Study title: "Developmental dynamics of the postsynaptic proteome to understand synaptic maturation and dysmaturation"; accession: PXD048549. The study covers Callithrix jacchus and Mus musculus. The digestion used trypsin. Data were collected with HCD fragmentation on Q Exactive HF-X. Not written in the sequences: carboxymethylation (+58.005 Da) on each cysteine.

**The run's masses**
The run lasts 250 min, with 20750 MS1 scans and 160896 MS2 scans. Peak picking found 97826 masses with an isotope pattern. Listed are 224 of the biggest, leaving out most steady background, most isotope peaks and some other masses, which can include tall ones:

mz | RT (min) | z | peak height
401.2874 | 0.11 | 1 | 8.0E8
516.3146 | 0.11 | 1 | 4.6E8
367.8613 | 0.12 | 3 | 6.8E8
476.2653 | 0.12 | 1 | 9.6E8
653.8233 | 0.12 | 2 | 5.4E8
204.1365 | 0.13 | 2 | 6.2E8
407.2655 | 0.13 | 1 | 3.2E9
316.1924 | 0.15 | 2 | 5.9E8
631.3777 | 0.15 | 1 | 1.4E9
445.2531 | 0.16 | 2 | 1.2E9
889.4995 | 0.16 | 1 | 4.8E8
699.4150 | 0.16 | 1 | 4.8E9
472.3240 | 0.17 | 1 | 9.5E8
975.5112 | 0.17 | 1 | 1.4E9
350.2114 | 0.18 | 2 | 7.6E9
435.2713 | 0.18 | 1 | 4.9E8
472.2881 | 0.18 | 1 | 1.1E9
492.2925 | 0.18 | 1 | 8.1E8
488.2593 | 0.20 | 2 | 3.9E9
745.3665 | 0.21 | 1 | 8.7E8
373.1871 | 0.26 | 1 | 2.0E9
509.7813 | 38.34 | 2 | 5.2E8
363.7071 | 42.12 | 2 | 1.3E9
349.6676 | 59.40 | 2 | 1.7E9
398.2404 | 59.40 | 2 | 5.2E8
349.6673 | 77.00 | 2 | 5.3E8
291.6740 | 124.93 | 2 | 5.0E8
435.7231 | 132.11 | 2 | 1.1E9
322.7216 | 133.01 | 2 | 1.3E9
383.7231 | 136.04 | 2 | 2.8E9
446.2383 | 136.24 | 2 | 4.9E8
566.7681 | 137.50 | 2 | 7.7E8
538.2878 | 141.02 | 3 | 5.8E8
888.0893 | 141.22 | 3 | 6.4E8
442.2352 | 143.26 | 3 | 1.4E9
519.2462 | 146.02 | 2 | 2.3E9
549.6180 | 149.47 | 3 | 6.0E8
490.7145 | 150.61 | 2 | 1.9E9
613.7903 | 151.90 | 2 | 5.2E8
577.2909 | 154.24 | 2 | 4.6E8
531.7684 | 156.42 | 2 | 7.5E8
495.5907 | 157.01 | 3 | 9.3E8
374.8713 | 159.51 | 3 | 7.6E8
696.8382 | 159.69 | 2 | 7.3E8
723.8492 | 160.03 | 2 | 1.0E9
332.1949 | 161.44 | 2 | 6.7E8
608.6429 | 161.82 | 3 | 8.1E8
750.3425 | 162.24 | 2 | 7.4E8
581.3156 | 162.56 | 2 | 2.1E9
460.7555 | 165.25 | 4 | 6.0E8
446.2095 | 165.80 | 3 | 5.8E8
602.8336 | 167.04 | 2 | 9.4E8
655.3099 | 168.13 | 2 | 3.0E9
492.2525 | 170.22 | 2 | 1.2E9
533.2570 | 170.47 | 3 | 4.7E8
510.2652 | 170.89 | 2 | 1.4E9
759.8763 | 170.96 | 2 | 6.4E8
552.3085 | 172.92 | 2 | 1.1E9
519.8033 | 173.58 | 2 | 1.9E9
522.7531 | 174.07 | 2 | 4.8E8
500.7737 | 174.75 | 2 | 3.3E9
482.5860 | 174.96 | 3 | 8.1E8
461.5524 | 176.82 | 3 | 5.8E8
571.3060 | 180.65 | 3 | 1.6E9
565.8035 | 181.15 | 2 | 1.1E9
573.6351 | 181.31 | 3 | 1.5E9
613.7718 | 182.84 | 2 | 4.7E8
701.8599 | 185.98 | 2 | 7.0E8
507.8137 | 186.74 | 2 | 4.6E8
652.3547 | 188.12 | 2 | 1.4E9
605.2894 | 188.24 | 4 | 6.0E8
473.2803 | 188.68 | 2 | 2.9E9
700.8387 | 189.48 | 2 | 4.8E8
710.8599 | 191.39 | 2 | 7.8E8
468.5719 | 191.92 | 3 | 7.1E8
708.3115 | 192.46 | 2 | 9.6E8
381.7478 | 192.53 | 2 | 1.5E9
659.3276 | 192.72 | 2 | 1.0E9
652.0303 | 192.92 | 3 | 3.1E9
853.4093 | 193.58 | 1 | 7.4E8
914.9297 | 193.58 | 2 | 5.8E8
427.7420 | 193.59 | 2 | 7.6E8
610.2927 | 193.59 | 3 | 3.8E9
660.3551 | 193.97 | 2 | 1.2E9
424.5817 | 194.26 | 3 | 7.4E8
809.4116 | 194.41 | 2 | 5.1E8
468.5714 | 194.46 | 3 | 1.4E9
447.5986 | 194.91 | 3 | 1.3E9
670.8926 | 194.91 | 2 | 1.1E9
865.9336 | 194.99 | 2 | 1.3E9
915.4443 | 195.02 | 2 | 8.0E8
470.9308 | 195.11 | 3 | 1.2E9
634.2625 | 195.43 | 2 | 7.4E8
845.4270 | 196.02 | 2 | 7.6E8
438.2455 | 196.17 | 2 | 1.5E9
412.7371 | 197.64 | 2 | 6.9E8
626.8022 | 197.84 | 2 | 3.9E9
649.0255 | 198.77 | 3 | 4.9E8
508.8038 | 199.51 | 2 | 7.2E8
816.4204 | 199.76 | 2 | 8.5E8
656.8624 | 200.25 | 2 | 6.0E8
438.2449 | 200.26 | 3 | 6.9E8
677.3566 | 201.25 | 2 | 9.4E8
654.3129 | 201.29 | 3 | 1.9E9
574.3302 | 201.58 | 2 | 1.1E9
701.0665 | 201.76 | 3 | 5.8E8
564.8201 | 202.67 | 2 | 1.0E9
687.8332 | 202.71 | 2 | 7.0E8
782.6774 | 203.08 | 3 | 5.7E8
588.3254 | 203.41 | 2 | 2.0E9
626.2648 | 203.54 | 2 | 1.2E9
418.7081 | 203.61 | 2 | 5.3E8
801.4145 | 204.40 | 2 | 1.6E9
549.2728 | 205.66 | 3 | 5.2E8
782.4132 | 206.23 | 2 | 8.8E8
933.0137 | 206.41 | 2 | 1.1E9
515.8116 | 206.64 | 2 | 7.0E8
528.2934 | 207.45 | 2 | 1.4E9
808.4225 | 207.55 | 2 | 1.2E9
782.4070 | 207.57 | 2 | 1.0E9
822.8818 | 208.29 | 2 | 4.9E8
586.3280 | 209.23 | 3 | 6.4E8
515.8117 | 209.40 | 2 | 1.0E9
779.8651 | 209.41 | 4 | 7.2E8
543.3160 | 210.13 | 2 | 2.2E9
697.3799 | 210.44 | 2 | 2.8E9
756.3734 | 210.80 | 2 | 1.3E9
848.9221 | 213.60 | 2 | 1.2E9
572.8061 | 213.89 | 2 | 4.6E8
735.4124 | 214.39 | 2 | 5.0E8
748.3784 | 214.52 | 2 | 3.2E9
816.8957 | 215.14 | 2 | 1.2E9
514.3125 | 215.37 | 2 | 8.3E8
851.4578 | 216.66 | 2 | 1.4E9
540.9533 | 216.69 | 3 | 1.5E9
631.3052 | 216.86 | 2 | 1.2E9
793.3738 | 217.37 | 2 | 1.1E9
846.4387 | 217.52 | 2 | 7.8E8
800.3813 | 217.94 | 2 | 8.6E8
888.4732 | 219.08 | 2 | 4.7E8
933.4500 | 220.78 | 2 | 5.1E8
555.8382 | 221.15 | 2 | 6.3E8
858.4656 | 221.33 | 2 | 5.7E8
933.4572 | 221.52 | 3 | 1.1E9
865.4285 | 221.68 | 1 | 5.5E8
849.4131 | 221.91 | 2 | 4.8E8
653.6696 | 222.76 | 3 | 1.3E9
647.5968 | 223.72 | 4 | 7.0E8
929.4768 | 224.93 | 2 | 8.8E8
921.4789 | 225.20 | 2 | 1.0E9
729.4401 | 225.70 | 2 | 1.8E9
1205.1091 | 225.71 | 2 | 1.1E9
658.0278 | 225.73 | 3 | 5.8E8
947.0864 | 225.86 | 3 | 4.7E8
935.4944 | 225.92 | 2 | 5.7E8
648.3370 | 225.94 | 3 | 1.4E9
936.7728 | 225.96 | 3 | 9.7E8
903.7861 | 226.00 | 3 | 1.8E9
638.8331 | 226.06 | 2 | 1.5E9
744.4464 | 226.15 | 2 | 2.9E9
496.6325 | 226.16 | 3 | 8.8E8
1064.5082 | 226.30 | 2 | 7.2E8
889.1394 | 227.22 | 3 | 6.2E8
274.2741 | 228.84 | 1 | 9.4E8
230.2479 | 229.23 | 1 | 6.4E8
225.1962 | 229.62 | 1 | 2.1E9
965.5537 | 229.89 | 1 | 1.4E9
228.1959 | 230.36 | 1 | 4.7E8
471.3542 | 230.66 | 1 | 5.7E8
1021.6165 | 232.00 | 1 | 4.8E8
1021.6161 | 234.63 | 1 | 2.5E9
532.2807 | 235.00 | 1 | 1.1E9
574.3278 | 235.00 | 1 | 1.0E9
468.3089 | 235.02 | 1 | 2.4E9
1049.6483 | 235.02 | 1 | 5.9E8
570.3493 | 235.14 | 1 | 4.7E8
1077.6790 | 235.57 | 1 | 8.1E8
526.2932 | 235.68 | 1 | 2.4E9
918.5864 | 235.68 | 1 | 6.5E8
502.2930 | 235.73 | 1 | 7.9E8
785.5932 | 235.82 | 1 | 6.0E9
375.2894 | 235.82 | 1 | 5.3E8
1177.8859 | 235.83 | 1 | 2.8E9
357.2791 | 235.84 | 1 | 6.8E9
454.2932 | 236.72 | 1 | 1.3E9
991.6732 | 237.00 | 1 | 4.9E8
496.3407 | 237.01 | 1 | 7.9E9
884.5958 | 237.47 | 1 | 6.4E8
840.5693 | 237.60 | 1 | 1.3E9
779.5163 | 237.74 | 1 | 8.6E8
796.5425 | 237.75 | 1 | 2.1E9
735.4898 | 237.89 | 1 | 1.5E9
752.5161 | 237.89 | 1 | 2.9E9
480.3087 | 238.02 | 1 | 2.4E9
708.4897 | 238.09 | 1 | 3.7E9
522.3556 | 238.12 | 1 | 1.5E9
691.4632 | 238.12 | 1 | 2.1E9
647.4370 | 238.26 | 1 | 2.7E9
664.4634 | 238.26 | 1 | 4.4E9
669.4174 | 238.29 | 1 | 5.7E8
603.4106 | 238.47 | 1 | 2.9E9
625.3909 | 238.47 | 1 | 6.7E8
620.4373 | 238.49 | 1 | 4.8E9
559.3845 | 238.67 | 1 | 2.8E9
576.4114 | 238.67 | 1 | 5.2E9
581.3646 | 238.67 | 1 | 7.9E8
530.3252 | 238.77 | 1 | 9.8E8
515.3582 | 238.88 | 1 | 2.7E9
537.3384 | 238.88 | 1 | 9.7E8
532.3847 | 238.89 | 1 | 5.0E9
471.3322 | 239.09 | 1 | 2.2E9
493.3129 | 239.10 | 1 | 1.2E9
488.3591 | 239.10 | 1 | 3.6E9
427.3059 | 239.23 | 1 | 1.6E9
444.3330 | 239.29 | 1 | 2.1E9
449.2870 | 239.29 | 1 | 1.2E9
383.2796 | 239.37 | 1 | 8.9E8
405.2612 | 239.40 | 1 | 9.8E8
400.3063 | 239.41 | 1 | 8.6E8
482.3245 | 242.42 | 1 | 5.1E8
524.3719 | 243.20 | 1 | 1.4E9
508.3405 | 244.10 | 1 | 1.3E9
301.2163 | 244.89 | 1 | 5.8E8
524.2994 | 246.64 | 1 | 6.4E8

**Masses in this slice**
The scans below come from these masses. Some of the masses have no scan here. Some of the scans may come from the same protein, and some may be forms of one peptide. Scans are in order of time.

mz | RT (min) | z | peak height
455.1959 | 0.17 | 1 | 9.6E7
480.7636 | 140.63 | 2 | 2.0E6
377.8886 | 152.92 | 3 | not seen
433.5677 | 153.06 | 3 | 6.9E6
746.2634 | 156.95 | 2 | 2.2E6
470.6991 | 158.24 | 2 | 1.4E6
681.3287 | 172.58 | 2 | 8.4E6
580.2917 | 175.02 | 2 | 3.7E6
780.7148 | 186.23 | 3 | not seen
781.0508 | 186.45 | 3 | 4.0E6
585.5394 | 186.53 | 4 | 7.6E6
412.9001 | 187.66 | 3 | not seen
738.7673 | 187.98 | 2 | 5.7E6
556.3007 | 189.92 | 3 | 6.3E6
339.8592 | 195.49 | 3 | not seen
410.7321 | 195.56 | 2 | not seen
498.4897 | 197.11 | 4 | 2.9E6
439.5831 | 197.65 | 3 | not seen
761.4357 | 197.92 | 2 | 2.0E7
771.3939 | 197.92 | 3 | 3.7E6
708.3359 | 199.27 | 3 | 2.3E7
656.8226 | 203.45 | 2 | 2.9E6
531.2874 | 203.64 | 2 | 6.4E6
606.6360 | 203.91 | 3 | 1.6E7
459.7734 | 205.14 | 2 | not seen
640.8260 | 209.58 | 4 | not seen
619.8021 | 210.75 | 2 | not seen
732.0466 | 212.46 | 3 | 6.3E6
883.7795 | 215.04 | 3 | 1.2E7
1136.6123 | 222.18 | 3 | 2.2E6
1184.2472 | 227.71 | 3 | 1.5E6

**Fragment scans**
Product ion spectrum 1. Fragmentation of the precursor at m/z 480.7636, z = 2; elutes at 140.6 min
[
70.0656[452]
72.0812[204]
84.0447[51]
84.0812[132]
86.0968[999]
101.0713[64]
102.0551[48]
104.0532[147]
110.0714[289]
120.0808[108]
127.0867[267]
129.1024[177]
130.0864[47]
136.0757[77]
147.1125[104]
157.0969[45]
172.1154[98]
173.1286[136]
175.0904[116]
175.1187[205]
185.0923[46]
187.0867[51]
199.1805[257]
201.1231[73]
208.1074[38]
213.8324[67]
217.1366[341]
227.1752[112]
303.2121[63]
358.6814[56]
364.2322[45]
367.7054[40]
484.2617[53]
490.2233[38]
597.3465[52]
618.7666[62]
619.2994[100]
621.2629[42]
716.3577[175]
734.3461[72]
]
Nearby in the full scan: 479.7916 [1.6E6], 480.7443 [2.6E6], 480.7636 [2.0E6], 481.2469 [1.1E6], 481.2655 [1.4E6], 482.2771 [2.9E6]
Explained peaks:
* 147.1125 = y1 +K
* 490.2233 = y4 +DNN
* 621.2629 = y5 +M
* 734.3461 = y6 +L
* 227.1752 = b2 +IL
* 129.1024 = y1-H2O
* 130.0864 = y1-NH3
* 199.1805 = a2
* 84.0812 = imm(K-NH3)
* 86.0968 = imm(L/I)
* 104.0532 = imm(M)
Putative peptide: ILLMDNNK - 0.98

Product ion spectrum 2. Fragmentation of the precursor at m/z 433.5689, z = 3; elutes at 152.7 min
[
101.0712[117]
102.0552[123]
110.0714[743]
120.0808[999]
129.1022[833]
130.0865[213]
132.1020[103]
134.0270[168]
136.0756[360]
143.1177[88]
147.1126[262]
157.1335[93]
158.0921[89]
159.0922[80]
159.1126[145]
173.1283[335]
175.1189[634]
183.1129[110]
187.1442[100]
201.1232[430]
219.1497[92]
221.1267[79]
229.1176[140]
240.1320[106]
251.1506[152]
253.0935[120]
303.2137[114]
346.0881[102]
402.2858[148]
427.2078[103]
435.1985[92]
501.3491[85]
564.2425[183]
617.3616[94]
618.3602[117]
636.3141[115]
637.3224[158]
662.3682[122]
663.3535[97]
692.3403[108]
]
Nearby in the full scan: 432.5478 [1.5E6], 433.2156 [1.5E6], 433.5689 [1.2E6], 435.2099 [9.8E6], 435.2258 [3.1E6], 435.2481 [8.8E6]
Explained peaks:
* 175.1189 = y1 +R
* 303.2137 = y2 +K
* 402.2858 = y3 +V
* 501.3491 = y4 +V
* 662.3682 = y5 +C
* 201.1232 = b2 +SL
* 637.3224 = b6
* 158.0921 = y1-NH3
* 183.1129 = b2-H2O
* 435.1985 = b4-H2O
* 173.1283 = a2
* 110.0714 = imm(H)
Putative peptide: SLHDALCVVKR - 0.99

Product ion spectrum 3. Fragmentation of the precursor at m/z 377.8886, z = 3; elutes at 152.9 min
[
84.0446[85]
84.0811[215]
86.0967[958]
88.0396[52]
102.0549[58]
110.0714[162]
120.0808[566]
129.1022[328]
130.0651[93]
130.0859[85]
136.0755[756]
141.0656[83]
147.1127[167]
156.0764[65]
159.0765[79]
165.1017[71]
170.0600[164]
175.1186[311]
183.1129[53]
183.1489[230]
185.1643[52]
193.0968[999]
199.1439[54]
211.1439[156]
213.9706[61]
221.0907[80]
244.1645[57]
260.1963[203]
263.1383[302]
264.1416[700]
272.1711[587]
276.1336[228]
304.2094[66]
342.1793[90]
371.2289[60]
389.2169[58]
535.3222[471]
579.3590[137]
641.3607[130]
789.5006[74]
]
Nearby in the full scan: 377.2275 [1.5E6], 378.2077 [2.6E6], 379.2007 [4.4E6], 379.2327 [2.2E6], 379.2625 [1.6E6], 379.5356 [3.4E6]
Explained peaks:
* 175.1186 = y1 +R
* 579.3590 = y4 +YLK
* 789.5006 = y6 +PI
* 159.0765 = a2
* 84.0811 = imm(K-NH3)
* 86.0967 = imm(L/I)
* 88.0396 = imm(D)
* 136.0755 = imm(Y)
Putative peptide: ADGVPIYLKR - 0.65; else KVERQTELK selected as M+1 - 0.10
The fragments do not clearly separate these candidates.

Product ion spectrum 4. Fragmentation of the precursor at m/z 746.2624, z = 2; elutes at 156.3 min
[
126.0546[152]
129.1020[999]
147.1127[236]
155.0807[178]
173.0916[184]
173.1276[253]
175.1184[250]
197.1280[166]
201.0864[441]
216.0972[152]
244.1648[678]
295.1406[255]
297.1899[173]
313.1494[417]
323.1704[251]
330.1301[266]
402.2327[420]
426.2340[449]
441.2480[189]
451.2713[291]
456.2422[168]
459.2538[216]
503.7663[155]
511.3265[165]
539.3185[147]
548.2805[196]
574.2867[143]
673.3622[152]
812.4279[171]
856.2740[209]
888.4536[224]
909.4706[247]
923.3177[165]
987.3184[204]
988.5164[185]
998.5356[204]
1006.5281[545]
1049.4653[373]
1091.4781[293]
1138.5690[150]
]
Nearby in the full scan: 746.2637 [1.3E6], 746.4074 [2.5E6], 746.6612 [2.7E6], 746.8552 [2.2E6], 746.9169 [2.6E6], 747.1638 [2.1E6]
Explained peaks:
* 175.1184 = y1 +R
* 856.2740 = y6
* 987.3184 = y7 +M
* 923.3177 = y7-CH4SO
Putative peptide: GANDFMCDEM(+15.99)ER - 0.80; else GANDFM(+15.99)CDEMER - 0.10
Localization is not certain.
Probably co-isolated: LPSQLPGPAKPPPQQPGSAKPPPQQPGSAK/4 at m/z 746.41, with y1 147.1127, b4 426.2340, y5 459.2538, b5 539.3185, y8 812.4279, y10 1006.5281

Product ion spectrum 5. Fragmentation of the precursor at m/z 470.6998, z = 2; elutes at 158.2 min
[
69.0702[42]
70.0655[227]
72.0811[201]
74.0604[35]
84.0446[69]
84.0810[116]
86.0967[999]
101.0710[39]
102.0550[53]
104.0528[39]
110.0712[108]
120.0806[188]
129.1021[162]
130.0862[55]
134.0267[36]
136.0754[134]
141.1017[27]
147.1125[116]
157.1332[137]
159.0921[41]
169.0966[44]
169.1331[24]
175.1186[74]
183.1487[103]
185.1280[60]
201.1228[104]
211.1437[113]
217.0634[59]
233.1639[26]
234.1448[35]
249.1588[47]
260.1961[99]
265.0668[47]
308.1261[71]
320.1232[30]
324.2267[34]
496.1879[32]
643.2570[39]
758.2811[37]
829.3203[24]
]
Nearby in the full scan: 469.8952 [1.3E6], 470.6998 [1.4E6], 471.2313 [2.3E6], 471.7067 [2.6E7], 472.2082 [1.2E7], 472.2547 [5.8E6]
Explained peaks:
* 147.1125 = y1 +K
* 234.1448 = y2 +S
* 129.1021 = y1-H2O
* 130.0862 = y1-NH3
* 134.0267 = a1
* 265.0668 = a2
* 72.0811 = imm(V)
* 84.0446 = imm(E-H2O)
* 84.0810 = imm(K-NH3)
* 102.0550 = imm(E)
* 104.0528 = imm(M)
* 159.0921 = imm(W)
Putative peptide: CMVEWSK - 0.90

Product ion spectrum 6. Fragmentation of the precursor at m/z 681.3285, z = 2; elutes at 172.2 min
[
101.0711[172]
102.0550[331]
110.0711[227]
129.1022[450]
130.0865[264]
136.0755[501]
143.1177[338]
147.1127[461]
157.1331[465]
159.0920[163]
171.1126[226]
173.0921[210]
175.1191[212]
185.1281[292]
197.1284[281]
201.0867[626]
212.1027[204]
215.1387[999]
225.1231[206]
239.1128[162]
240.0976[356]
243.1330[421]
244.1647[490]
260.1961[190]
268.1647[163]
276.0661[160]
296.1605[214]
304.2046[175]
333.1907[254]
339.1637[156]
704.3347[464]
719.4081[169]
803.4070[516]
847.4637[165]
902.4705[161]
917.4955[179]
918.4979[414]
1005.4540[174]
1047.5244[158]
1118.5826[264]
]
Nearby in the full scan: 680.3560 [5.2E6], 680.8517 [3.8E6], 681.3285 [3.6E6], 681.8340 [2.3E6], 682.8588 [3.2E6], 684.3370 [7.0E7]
Explained peaks:
* 147.1127 = y1 +K
* 244.1647 = y2 +P
* 704.3347 = y7
* 803.4070 = y8 +V
* 902.4705 = y9 +V
* 185.1281 = b2 +AL
* 129.1022 = y1-H2O
* 130.0865 = y1-NH3
* 157.1331 = a2
* 101.0711 = imm(Q)
Putative peptide: ALNCVVGSQGMPK - 0.99

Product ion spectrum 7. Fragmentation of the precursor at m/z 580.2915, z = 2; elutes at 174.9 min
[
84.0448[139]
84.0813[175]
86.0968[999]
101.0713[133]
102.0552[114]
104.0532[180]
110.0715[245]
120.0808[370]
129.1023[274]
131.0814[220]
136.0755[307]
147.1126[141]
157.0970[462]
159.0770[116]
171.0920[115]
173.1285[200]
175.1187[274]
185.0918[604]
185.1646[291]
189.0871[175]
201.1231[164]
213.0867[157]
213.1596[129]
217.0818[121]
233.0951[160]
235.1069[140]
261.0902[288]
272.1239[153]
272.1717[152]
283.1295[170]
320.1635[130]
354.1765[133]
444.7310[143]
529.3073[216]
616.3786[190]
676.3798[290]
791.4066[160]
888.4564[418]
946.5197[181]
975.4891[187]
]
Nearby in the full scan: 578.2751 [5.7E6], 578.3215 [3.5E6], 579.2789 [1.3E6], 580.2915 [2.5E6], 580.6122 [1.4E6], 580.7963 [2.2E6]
Explained peaks:
* 175.1187 = y1 +R
* 272.1717 = y2 +P
* 529.3073 = y5 +SGI
* 676.3798 = y6 +F
* 791.4066 = y7 +D
* 888.4564 = y8 +P
* 444.7310 = y8++
* 975.4891 = y9 +S
* 185.0918 = b2 +SP
* 272.1239 = b3 +S
* 157.0970 = a2
* 213.0867 = int. PD
* 235.1069 = int. FS
* 86.0968 = imm(L/I)
* 120.0808 = imm(F)
Putative peptide: SPSPDFSGIPR - 0.99

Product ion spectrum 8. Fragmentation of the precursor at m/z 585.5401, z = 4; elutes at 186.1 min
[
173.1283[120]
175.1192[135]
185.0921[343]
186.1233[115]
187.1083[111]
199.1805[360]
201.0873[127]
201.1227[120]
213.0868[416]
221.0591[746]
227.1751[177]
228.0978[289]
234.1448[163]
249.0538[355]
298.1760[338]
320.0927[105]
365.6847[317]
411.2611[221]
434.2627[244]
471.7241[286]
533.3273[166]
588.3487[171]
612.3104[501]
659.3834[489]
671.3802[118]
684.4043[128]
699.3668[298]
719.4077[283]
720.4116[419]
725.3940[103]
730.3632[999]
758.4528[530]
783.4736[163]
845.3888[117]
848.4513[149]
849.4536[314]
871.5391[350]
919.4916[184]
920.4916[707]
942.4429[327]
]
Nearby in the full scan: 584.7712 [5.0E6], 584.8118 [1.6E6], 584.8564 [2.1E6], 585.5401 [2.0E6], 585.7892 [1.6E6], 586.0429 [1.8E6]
Explained peaks:
* 234.1448 = y2 +SK
* 612.3104 = y6
* 725.3940 = y7 +L
* 699.3668 = b7
* 228.0978 = b5-H2O++
Putative peptide: KDDGGIIICEAQNQALPSGHSK - 0.60
Probably co-isolated: SPILVATAVAAR/2 at m/z 584.86, with y1 175.1192, b2 185.0921, b3 298.1760, b4 411.2611, y6 588.3487, y7 659.3834, y8 758.4528, y9 871.5391

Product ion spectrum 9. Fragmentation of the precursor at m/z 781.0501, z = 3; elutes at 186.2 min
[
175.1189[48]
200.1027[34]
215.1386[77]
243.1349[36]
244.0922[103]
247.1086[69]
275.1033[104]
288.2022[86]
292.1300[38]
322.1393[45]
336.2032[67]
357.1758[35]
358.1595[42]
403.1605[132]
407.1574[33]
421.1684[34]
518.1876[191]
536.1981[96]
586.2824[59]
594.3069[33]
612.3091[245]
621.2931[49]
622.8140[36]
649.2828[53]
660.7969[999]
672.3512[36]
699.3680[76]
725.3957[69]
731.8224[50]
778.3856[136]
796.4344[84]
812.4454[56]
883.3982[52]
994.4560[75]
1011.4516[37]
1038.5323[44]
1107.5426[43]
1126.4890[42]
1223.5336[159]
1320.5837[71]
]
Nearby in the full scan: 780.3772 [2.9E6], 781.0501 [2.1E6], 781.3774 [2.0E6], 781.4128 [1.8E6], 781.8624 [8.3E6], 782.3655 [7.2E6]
Explained peaks:
* 612.3091 = y6
* 725.3957 = y7 +L
* 796.4344 = y8 +A
* 1038.5323 = y10 +NQ
* 586.2824 = b6
* 699.3680 = b7 +I
* 812.4454 = b8 +I
Putative peptide: KDDGGIIICEAQNQALPSGHSK selected as M+2 - 0.90

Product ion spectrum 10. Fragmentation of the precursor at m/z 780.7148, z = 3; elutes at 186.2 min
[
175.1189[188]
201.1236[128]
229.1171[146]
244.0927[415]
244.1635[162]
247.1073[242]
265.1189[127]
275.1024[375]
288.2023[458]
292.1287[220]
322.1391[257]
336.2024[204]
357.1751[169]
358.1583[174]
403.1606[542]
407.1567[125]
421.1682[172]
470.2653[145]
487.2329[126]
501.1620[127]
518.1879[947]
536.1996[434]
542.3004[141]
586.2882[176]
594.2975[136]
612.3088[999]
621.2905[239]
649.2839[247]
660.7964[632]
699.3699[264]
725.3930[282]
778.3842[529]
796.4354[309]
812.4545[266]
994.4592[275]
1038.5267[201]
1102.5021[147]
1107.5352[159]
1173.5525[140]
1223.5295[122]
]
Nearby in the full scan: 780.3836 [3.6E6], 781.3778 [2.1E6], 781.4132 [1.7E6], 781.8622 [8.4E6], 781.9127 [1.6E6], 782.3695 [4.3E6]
Explained peaks:
* 612.3088 = y6
* 725.3930 = y7 +L
* 796.4354 = y8 +A
* 1038.5267 = y10 +NQ
* 586.2882 = b6
* 699.3699 = b7 +I
* 812.4545 = b8 +I
* 487.2329 = b9++ +C
* 1102.5021 = b10 +E
* 1173.5525 = b11 +A
* 594.2975 = y6-H2O
Putative peptide: KDDGGIIICEAQNQALPSGHSK selected as M+1 - 0.90

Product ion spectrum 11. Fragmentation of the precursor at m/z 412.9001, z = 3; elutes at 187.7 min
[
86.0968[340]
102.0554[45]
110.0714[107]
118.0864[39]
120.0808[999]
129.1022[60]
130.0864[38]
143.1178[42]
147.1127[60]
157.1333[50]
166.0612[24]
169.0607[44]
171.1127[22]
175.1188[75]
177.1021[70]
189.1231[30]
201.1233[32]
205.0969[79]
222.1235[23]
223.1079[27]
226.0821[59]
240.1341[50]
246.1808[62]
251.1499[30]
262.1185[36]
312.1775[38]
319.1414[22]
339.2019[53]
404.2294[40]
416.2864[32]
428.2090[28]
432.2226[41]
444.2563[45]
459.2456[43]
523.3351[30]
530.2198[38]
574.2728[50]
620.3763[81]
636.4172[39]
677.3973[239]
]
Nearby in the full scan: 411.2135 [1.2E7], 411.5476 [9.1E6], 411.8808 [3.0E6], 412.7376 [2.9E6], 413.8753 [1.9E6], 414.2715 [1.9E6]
Explained peaks:
* 175.1188 = y1 +R
* 444.2563 = y4 +PTA
* 129.1022 = a2
* 86.0968 = imm(L/I)
* 110.0714 = imm(H)
Putative peptide: VGILSWHPTAR - 0.60

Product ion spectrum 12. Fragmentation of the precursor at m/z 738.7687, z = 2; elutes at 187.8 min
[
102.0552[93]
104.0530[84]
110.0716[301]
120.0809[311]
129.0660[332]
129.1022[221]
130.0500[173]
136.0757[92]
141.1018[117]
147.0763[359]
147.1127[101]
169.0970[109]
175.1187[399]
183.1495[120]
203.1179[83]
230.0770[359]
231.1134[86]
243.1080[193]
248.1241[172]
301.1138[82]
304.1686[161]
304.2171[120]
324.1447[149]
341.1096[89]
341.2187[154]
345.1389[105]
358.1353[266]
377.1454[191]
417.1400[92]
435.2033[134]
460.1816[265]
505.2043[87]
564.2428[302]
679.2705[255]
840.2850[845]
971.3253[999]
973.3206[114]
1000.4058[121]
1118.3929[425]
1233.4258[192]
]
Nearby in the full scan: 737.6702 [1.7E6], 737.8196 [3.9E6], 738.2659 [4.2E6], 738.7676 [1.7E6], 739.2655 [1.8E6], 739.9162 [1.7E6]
Explained peaks:
* 175.1187 = y1 +R
* 435.2033 = y3 +ME
* 564.2428 = y4 +E
* 679.2705 = y5 +D
* 840.2850 = y6 +C
* 971.3253 = y7 +M
* 1118.3929 = y8 +F
* 1233.4258 = y9 +D
* 129.0660 = b2 +GA
* 243.1080 = b3 +N
* 358.1353 = b4 +D
* 505.2043 = b5 +F
* 341.1096 = b4-NH3
* 230.0770 = int. ND
* 301.1138 = int. AND
* 377.1454 = int. NDF
* 102.0552 = imm(E)
* 104.0530 = imm(M)
* 120.0809 = imm(F)
Putative peptide: GANDFMCDEMER selected as M+1 - 0.99

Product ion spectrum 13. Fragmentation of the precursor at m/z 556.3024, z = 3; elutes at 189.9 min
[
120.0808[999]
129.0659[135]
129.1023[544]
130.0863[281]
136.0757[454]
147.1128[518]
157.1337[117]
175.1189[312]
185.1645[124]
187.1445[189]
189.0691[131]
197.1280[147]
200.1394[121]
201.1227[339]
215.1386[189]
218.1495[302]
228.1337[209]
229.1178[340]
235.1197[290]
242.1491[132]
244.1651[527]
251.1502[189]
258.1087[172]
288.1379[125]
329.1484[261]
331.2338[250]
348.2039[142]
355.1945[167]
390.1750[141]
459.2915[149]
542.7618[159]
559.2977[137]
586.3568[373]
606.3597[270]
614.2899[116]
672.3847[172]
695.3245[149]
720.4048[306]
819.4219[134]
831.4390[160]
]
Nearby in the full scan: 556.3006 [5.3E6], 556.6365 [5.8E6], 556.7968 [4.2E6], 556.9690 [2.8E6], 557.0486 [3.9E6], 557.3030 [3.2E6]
Explained peaks:
* 147.1128 = y1 +K
* 218.1495 = y2 +A
* 331.2338 = y3 +L
* 459.2915 = y4 +Q
* 606.3597 = y5 +F
* 720.4048 = y6 +N
* 348.2039 = b3 +IPH
* 129.1023 = y1-H2O
* 130.0863 = y1-NH3
* 200.1394 = y2-H2O
* 201.1227 = y2-NH3
* 831.4390 = y7-NH3
* 672.3847 = b7-H2O
* 129.0659 = int. AG
* 235.1197 = int. PH
* 242.1491 = int. QL
* 251.1502 = int. HL
* 258.1087 = int. EQ
* 390.1750 = int. QNF
* 120.0808 = imm(F)
Putative peptide: IPHLAGTEQNFQLAK - 0.99

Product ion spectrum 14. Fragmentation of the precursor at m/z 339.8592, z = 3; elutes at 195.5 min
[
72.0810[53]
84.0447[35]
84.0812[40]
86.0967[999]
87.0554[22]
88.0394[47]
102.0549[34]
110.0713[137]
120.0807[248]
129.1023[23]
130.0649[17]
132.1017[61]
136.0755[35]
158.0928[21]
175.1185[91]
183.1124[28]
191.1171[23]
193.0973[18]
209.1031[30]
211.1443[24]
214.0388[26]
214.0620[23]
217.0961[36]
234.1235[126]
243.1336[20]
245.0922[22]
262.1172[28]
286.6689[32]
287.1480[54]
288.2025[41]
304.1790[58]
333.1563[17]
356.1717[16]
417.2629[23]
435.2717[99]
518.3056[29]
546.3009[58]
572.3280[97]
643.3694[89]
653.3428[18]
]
Explained peaks:
* 175.1185 = y1 +R
* 288.2025 = y2 +L
* 435.2717 = y3 +F
* 572.3280 = y4 +H
* 286.6689 = y4++
* 643.3694 = y5 +A
* 158.0928 = y1-NH3
* 417.2629 = y3-H2O
* 209.1031 = int. AH
* 234.1235 = int. NF-CO
* 262.1172 = int. NF
* 333.1563 = int. NFA
* 356.1717 = int. FAH
* 86.0967 = imm(L/I)
* 87.0554 = imm(N)
* 110.0713 = imm(H)
* 120.0807 = imm(F)
Putative peptide: INFAHFLR - 0.99

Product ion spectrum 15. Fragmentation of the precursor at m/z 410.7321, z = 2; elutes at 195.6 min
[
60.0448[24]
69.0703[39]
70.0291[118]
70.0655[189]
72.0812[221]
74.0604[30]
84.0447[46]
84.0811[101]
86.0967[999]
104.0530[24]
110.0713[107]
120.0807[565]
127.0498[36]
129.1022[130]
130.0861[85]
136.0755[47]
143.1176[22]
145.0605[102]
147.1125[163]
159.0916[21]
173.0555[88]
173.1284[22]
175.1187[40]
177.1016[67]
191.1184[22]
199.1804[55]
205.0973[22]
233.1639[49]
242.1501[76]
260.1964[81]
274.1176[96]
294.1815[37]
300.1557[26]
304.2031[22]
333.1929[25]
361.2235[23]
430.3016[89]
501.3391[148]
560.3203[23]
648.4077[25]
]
Explained peaks:
* 147.1125 = y1 +K
* 260.1964 = y2 +I
* 430.3016 = y4 +GL
* 501.3391 = y5 +A
* 648.4077 = y6 +F
* 173.0555 = b2 +N(+0.98)G
* 129.1022 = y1-H2O
* 130.0861 = y1-NH3
* 145.0605 = a2
* 177.1016 = int. GF-CO
* 205.0973 = int. GF
* 242.1501 = int. AGL
* 84.0811 = imm(K-NH3)
* 86.0967 = imm(L/I)
* 120.0807 = imm(F)
Putative peptide: N(+0.98)GFAGLIK - 0.98

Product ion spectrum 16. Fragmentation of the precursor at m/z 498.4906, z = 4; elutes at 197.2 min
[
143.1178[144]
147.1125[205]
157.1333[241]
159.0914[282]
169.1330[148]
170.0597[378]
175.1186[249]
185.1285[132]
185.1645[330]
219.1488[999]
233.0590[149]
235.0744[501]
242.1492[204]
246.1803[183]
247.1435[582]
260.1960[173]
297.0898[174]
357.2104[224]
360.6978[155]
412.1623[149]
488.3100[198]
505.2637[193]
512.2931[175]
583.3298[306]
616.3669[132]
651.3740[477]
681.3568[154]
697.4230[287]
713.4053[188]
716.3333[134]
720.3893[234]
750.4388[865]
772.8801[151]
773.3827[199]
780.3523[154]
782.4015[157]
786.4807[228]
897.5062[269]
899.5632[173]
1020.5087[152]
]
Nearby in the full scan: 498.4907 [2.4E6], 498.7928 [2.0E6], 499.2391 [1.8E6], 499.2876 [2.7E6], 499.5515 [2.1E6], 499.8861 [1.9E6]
Explained peaks:
* 175.1186 = y1 +R
* 512.2931 = y4 +LHS
* 583.3298 = y5 +A
* 720.3893 = y6 +H
* 360.6978 = y6++
* 1020.5087 = y8 +YH
* 716.3333 = y11++ +CHI
* 772.8801 = y12++ +L
* 235.0744 = a2
* 773.3827 = y12++ M+1
Putative peptide: TCAILCHIYHHALHSR - 0.90

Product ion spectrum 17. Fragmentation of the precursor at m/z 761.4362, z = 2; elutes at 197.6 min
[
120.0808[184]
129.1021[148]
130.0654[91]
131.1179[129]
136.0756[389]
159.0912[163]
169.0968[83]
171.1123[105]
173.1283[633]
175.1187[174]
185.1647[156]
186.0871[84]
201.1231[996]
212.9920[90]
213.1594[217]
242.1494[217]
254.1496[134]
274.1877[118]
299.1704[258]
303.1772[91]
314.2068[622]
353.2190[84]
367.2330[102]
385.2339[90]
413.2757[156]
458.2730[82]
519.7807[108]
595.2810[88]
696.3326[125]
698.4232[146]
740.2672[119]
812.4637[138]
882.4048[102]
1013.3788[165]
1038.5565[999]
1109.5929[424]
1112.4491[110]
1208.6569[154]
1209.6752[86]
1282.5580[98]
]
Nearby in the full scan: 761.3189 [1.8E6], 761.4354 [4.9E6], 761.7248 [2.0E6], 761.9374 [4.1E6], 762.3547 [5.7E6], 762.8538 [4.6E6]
Explained peaks:
* 175.1187 = y1 +R
* 274.1877 = y2 +V
* 698.4232 = y6
* 812.4637 = y7 +N
* 1038.5565 = y9 +PE
* 519.7807 = y9++
* 1109.5929 = y10 +A
* 1208.6569 = y11 +V
* 201.1231 = b2 +TV
* 314.2068 = b3 +L
* 413.2757 = b4 +V
* 173.1283 = a2
* 169.0968 = int. AP
* 171.1123 = int. VA
* 185.1647 = int. VL-CO
* 213.1594 = int. VL
Putative peptide: TVLVAPENPVVEVR - 0.99

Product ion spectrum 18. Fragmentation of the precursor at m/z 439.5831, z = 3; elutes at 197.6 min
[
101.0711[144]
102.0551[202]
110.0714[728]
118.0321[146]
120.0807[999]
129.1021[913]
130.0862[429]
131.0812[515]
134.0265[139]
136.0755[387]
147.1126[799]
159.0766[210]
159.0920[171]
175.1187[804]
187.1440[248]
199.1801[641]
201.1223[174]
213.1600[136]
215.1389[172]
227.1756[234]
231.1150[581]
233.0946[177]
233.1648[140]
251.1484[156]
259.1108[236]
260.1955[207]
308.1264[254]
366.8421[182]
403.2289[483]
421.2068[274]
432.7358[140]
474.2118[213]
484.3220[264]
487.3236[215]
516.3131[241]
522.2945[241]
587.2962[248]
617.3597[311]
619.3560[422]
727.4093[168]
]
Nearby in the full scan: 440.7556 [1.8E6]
Explained peaks:
* 175.1187 = y1 +R
* 403.2289 = y3 +VE
* 516.3131 = y4 +L
* 617.3597 = y5 +T
* 474.2118 = b4
* 587.2962 = b5 +I
* 120.0807 = b2-NH3++
* 102.0551 = imm(E)
Putative peptide: VRGCILTLVER - 0.99

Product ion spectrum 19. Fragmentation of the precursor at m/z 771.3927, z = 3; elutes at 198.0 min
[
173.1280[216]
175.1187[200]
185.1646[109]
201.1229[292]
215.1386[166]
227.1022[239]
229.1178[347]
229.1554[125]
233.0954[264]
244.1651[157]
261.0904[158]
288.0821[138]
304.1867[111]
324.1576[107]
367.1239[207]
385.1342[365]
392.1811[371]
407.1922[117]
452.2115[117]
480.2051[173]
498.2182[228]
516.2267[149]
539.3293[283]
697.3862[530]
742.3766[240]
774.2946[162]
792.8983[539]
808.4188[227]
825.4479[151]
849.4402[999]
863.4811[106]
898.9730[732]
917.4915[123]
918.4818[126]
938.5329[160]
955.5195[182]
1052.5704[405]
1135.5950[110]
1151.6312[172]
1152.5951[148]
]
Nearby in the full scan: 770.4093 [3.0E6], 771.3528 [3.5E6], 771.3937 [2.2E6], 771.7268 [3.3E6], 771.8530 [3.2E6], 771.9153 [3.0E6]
Explained peaks:
* 175.1187 = y1 +R
* 742.3766 = y13++
* 792.8983 = y14++ +T
* 849.4402 = y15++ +L
* 898.9730 = y16++ +V
* 955.5195 = y17++ +L
* 516.2267 = b5
* 863.4811 = y7-NH3
* 1135.5950 = y10-NH3
* 385.1342 = b4-H2O
* 498.2182 = b5-H2O
Putative peptide: EGDTLVLTCAVTGNPRPNQIR - 0.90

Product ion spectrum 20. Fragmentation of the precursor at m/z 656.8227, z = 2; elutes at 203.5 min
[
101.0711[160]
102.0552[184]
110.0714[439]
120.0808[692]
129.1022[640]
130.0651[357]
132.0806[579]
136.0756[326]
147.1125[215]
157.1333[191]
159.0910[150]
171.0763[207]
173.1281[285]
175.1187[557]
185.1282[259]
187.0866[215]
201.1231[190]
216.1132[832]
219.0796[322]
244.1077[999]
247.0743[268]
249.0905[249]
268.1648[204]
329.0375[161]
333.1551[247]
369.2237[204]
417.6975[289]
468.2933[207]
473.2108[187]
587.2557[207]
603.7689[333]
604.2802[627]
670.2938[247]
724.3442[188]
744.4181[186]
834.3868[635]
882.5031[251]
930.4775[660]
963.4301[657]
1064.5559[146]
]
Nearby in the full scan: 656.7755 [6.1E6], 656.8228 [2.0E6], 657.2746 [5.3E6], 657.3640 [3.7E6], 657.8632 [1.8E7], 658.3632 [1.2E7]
Explained peaks:
* 175.1187 = y1 +R
* 724.3442 = y6
* 1064.5559 = y9 +VQL
* 249.0905 = b2 +TM(+15.99)
* 101.0711 = imm(Q)
* 120.0808 = imm(F)
Putative peptide: TM(+15.99)VQLGICAFR - 0.90

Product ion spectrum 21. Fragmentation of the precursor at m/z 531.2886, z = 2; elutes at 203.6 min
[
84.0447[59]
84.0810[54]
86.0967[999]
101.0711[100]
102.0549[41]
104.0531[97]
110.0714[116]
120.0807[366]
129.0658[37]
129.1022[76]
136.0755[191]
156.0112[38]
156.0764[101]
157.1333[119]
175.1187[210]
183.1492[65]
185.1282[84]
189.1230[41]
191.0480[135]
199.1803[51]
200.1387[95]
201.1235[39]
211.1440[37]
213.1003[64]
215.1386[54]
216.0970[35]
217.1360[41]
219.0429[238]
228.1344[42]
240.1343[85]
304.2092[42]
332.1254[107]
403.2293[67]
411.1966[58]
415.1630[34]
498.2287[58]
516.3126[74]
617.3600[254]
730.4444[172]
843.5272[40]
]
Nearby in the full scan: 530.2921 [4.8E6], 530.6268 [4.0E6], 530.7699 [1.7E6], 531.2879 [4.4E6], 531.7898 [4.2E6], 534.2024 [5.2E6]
Against scan 18, this peptide measures about 255.16 Da lighter. The peaks in common include scan 18's y1, y3, y4 and y5. Moved by the same mass: scan 18's b4 to 219.0429 (b2 here), b5 to 332.1254 (b3 here).
Explained peaks:
* 175.1187 = y1 +R
* 403.2293 = y3 +VE
* 516.3126 = y4 +L
* 617.3600 = y5 +T
* 730.4444 = y6 +L
* 843.5272 = y7 +I
* 219.0429 = b2 +GC
* 332.1254 = b3 +I
* 191.0480 = a2
* 215.1386 = int. LT
* 84.0447 = imm(E-H2O)
* 86.0967 = imm(L/I)
* 102.0549 = imm(E)
Putative peptide: GCILTLVER - 0.99

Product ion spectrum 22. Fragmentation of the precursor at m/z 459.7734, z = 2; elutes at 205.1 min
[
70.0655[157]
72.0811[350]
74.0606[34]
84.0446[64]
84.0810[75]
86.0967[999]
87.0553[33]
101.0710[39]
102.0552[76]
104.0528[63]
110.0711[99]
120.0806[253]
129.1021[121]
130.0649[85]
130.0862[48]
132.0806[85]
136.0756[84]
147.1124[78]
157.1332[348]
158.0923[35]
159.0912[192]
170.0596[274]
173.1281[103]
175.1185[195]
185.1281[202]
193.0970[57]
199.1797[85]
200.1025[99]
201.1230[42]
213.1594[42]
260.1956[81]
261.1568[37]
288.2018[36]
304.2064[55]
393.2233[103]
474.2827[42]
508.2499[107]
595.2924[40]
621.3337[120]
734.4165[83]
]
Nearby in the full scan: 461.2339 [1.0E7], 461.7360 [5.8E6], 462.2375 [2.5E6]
Explained peaks:
* 175.1185 = y1 +R
* 393.2233 = y3 +FA
* 508.2499 = y4 +D
* 621.3337 = y5 +L
* 734.4165 = y6 +L
* 185.1281 = b2 +AL
* 158.0923 = y1-NH3
* 157.1332 = a2
* 86.0967 = imm(L/I)
* 120.0806 = imm(F)
Putative peptide: ALLLDFAR - 0.99

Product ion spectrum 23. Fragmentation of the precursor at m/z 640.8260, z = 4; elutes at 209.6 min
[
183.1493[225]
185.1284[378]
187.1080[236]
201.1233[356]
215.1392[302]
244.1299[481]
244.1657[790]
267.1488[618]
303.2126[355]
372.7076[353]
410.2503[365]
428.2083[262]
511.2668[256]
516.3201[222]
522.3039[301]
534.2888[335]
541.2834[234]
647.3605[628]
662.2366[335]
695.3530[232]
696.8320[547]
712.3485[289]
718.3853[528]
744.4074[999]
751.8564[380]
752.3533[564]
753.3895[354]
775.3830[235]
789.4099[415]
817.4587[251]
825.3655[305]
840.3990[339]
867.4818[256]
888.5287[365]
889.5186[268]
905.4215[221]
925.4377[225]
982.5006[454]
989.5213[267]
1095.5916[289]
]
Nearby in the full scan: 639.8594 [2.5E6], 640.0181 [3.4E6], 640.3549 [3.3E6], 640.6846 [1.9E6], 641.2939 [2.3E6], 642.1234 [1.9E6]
Explained peaks:
* 303.2126 = y2 +KR
* 718.3853 = y7
* 817.4587 = y8 +V
* 825.3655 = b8
Putative peptide: SHTLAGEEFM(+15.99)GLGLGNLVSGGVDKR - 0.60

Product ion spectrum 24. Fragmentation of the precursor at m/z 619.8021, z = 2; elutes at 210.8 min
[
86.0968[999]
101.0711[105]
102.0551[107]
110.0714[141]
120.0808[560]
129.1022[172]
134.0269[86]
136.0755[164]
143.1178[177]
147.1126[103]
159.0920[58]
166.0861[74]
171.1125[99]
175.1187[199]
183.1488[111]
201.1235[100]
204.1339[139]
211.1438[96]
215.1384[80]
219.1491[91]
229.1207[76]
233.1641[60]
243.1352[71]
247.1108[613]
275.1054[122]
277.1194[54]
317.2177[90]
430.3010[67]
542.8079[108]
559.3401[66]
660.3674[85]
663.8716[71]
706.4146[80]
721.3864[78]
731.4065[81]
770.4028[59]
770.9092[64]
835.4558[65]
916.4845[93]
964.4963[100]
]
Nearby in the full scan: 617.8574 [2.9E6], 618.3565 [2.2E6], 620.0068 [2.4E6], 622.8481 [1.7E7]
Explained peaks:
* 147.1126 = y1 +K
* 204.1339 = y2 +G
* 317.2177 = y3 +L
* 430.3010 = y4 +L
* 559.3401 = y5 +E
* 706.4146 = y6 +F
* 835.4558 = y7 +E
* 964.4963 = y8 +E
* 275.1054 = b2 +CL
* 129.1022 = y1-H2O
* 134.0269 = a1
* 247.1108 = a2
* 143.1178 = int. LG-CO
* 171.1125 = int. LG
* 215.1384 = int. LE-CO
* 243.1352 = int. LE
* 277.1194 = int. EF
* 86.0968 = imm(L/I)
* 102.0551 = imm(E)
* 120.0808 = imm(F)
Putative peptide: CLEEFELLGK - 0.99

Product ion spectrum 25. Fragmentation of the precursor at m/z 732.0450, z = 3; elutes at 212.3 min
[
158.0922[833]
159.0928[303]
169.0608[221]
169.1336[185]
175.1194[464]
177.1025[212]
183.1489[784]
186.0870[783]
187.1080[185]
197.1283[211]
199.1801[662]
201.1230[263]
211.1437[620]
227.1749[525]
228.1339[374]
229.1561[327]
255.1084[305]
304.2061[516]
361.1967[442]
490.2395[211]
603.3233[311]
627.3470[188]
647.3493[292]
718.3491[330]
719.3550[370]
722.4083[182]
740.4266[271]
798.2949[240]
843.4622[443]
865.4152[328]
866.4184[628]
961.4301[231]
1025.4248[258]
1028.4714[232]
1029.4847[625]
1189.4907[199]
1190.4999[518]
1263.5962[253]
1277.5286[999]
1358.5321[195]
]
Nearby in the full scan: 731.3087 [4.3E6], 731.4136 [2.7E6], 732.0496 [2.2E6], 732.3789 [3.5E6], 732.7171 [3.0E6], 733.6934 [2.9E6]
Explained peaks:
* 798.2949 = y6
* 1025.4248 = y9 +GGI
* 227.1749 = b2 +IL
* 740.4266 = b8
* 961.4301 = y9-CH4SO
* 718.3491 = y13-H2O++
* 722.4083 = b8-H2O
* 199.1801 = a2
Putative peptide: ILATGANVILTTGGIDDM(+15.99)CLK selected as M+1 - 0.60

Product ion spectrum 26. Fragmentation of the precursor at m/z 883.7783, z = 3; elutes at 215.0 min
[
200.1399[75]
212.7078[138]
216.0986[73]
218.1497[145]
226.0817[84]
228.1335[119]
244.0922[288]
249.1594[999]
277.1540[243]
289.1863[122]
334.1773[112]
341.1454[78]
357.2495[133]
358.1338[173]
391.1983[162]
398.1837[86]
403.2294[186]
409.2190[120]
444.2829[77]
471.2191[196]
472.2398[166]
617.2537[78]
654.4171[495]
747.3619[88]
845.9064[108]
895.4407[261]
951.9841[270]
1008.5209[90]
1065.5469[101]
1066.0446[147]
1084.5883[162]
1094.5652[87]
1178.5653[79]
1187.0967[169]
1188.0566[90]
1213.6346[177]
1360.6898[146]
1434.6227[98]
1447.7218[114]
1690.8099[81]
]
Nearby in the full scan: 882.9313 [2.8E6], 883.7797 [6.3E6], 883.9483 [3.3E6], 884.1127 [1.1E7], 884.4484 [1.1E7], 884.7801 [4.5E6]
Explained peaks:
* 218.1497 = y2 +AK
* 289.1863 = y3 +A
* 403.2294 = y4 +N
* 1360.6898 = y12
* 1690.8099 = y15 +NTD
* 845.9064 = y15++
* 895.4407 = y16++ +V
* 951.9841 = y17++ +I
* 1008.5209 = y18++ +L
* 1065.5469 = y19++ +N
* 1187.0967 = y21++ +NE
* 277.1540 = b2 +YI
* 391.1983 = b3 +N
* 747.3619 = b6 +ENL
* 200.1399 = y2-H2O
* 1213.6346 = y11-H2O
* 1178.5653 = y21-NH3++
* 617.2537 = b5-NH3
* 249.1594 = a2
* 216.0986 = int. NT
* 226.0817 = int. NE-H2O
* 228.1335 = int. IN
* 244.0922 = int. NE
* 358.1338 = int. NEN
* 471.2191 = int. INEN
* 1066.0446 = y19++ M+1
Putative peptide: YINENLIVNTDELGRDCLINAAK - 0.99

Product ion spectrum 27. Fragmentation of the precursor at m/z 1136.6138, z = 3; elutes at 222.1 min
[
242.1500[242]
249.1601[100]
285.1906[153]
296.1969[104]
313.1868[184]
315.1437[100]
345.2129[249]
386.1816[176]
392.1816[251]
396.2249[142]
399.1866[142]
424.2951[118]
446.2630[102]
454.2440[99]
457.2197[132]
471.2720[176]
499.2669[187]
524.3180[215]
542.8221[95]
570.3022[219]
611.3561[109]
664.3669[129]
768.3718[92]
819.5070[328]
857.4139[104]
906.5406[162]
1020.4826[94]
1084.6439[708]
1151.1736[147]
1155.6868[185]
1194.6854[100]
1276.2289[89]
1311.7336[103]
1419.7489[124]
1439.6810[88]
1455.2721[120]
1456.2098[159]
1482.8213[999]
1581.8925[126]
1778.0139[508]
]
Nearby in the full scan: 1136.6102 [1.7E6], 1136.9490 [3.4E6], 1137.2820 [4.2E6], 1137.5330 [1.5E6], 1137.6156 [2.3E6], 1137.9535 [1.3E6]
Explained peaks:
* 345.2129 = y3 +PTK
* 446.2630 = y4 +T
* 664.3669 = y6 +FA
* 1084.6439 = y10
* 542.8221 = y10++
* 1155.6868 = y11 +A
* 1482.8213 = y14 +PTE
* 1581.8925 = y15 +V
* 1778.0139 = y17 +PV
* 1151.1736 = y22++
* 1194.6854 = y23++ +S
* 1276.2289 = y24++ +Y
* 1311.7336 = y25++ +A
* 1419.7489 = y27++ +SE
* 1455.2721 = y28++ +A
* 242.1500 = b3 +LAG
* 313.1868 = b4 +A
* 499.2669 = b5 +W
* 570.3022 = b6 +A
* 857.4139 = b9 +SEA
* 1020.4826 = b10 +Y
* 768.3718 = b8-H2O
* 285.1906 = a4
* 471.2720 = a5
* 296.1969 = int. PVV
* 315.1437 = int. GAW
* 386.1816 = int. AGAW
* 396.2249 = int. PQGL
* 399.1866 = int. PTEA
* 424.2951 = int. KPVV
* 524.3180 = int. PQGLK
Putative peptide: LAGAWASEAYSPQGLKPVVPTEAPPIIFATPTK - 0.99

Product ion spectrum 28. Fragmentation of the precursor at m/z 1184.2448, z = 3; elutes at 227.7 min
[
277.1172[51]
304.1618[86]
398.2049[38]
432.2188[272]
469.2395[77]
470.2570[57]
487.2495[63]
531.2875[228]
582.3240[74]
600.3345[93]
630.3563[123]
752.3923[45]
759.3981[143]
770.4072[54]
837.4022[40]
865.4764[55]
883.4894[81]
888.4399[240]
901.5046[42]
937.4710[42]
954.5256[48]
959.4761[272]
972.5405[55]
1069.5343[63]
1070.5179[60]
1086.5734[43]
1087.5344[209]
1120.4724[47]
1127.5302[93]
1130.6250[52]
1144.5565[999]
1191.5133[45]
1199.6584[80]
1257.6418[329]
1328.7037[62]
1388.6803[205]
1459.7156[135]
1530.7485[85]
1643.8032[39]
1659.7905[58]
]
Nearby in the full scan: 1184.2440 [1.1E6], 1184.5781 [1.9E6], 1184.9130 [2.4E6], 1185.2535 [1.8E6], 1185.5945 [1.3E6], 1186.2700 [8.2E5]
Explained peaks:
* 304.1618 = y2 +ER
* 432.2188 = y3 +Q
* 531.2875 = y4 +V
* 630.3563 = y5 +V
* 759.3981 = y6 +E
* 888.4399 = y7 +E
* 959.4761 = y8 +A
* 1087.5344 = y9 +Q
* 1144.5565 = y10 +G
* 1257.6418 = y11 +L
* 1388.6803 = y12 +M
* 1459.7156 = y13 +A
* 1530.7485 = y14 +A
* 1659.7905 = y15 +E
* 487.2495 = b6
* 600.3345 = b7 +L
* 901.5046 = b10 +STL
* 972.5405 = b11 +A
* 1086.5734 = b12 +N
* 1199.6584 = b13 +L
* 1328.7037 = b14 +E
* 1643.8032 = b17 +GEE
* 1070.5179 = y9-NH3
* 1127.5302 = y10-NH3
* 469.2395 = b6-H2O
* 582.3240 = b7-H2O
* 770.4072 = b9-H2O
* 883.4894 = b10-H2O
* 954.5256 = b11-H2O
* 277.1172 = int. FE
Putative peptide: ASGASILSTLANLEGEETFEAAMLGQAEEVVQER - 0.99

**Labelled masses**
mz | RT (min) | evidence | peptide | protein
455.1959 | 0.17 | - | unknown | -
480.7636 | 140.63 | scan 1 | ILLMDNNK | Lrrtm2
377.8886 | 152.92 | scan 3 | ADGVPIYLKR (uncertain) | COX7A2L, if the peptide is right
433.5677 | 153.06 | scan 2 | SLHDALCVVKR | TCP1
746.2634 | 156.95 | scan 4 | GANDFMCDEM(+15.99)ER (site uncertain) | TCP1
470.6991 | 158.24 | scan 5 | CMVEWSK | ARFGEF2 (or a close relative)
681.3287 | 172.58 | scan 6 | ALNCVVGSQGMPK | TCP1
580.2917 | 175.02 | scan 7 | SPSPDFSGIPR | FOLH1
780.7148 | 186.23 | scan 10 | KDDGGIIICEAQNQALPSGHSK selected as M+1 | CADM4
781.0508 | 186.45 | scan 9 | KDDGGIIICEAQNQALPSGHSK selected as M+2 | CADM4
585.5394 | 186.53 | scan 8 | KDDGGIIICEAQNQALPSGHSK (uncertain) | CADM4, if the peptide is right
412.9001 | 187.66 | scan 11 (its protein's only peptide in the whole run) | VGILSWHPTAR (uncertain) | Coro6, if the peptide is right (rests on one peptide)
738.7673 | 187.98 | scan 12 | GANDFMCDEMER selected as M+1 | TCP1
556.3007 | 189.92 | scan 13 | IPHLAGTEQNFQLAK | FOLH1
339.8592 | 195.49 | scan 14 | INFAHFLR | Lrrtm2
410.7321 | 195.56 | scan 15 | N(+0.98)GFAGLIK | Lrrtm2
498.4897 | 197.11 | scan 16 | TCAILCHIYHHALHSR | Eif3c
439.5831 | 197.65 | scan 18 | VRGCILTLVER | Eif3c
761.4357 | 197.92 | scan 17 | TVLVAPENPVVEVR | CADM4
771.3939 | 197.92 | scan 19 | EGDTLVLTCAVTGNPRPNQIR | CADM4
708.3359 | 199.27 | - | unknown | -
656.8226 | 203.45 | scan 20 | TM(+15.99)VQLGICAFR | Eif3c
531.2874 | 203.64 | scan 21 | GCILTLVER | Eif3c
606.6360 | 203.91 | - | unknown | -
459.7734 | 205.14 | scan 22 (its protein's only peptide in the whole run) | ALLLDFAR | C2orf72 (rests on one peptide)
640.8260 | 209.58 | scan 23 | SHTLAGEEFM(+15.99)GLGLGNLVSGGVDKR (uncertain) | ARFGEF2, if the peptide is right
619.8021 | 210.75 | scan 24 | CLEEFELLGK | Eif3c
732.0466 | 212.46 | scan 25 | ILATGANVILTTGGIDDM(+15.99)CLK selected as M+1 (uncertain) | TCP1, if the peptide is right
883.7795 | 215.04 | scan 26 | YINENLIVNTDELGRDCLINAAK | TCP1
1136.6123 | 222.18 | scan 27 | LAGAWASEAYSPQGLKPVVPTEAPPIIFATPTK | COX7A2L
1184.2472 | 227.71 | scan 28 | ASGASILSTLANLEGEETFEAAMLGQAEEVVQER | TCP1

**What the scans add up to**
- Scans 1, 14 and 15: 3 peptides of Leucine-rich repeat transmembrane neuronal protein 2 (Lrrtm2, Q8BGA3, Mus musculus). These scans cover residues 199-206, 220-227 and 281-288 of its 515 residues.
- Scans 2, 4, 6, 12, 26 and 28: 5 peptides of T-complex protein 1 subunit alpha (TCP1, U3CAP4). These scans cover residues 131-153, 215-227, 322-355 and 379-401 of its 556 residues. Scan 25 may belong here too.
- Scans 7 and 13: 2 peptides of glutamate carboxypeptidase II (FOLH1, A0A8I3WKW4). These scans cover residues 80-94 and 501-511 of its 750 residues.
- Scans 9, 10, 17 and 19: 3 peptides of Cell adhesion molecule 4 (CADM4, A0A8I4A265). These scans cover residues 123-136, 195-216 and 241-261 of its 392 residues. Scan 8 may belong here too.
- Scans 16, 18, 20, 21 and 24: 5 peptides of Eukaryotic translation initiation factor 3 subunit C (Eif3c, Q8R1B4, Mus musculus). These scans cover residues 79-88, 438-448, 564-579 and 610-620 of its 911 residues.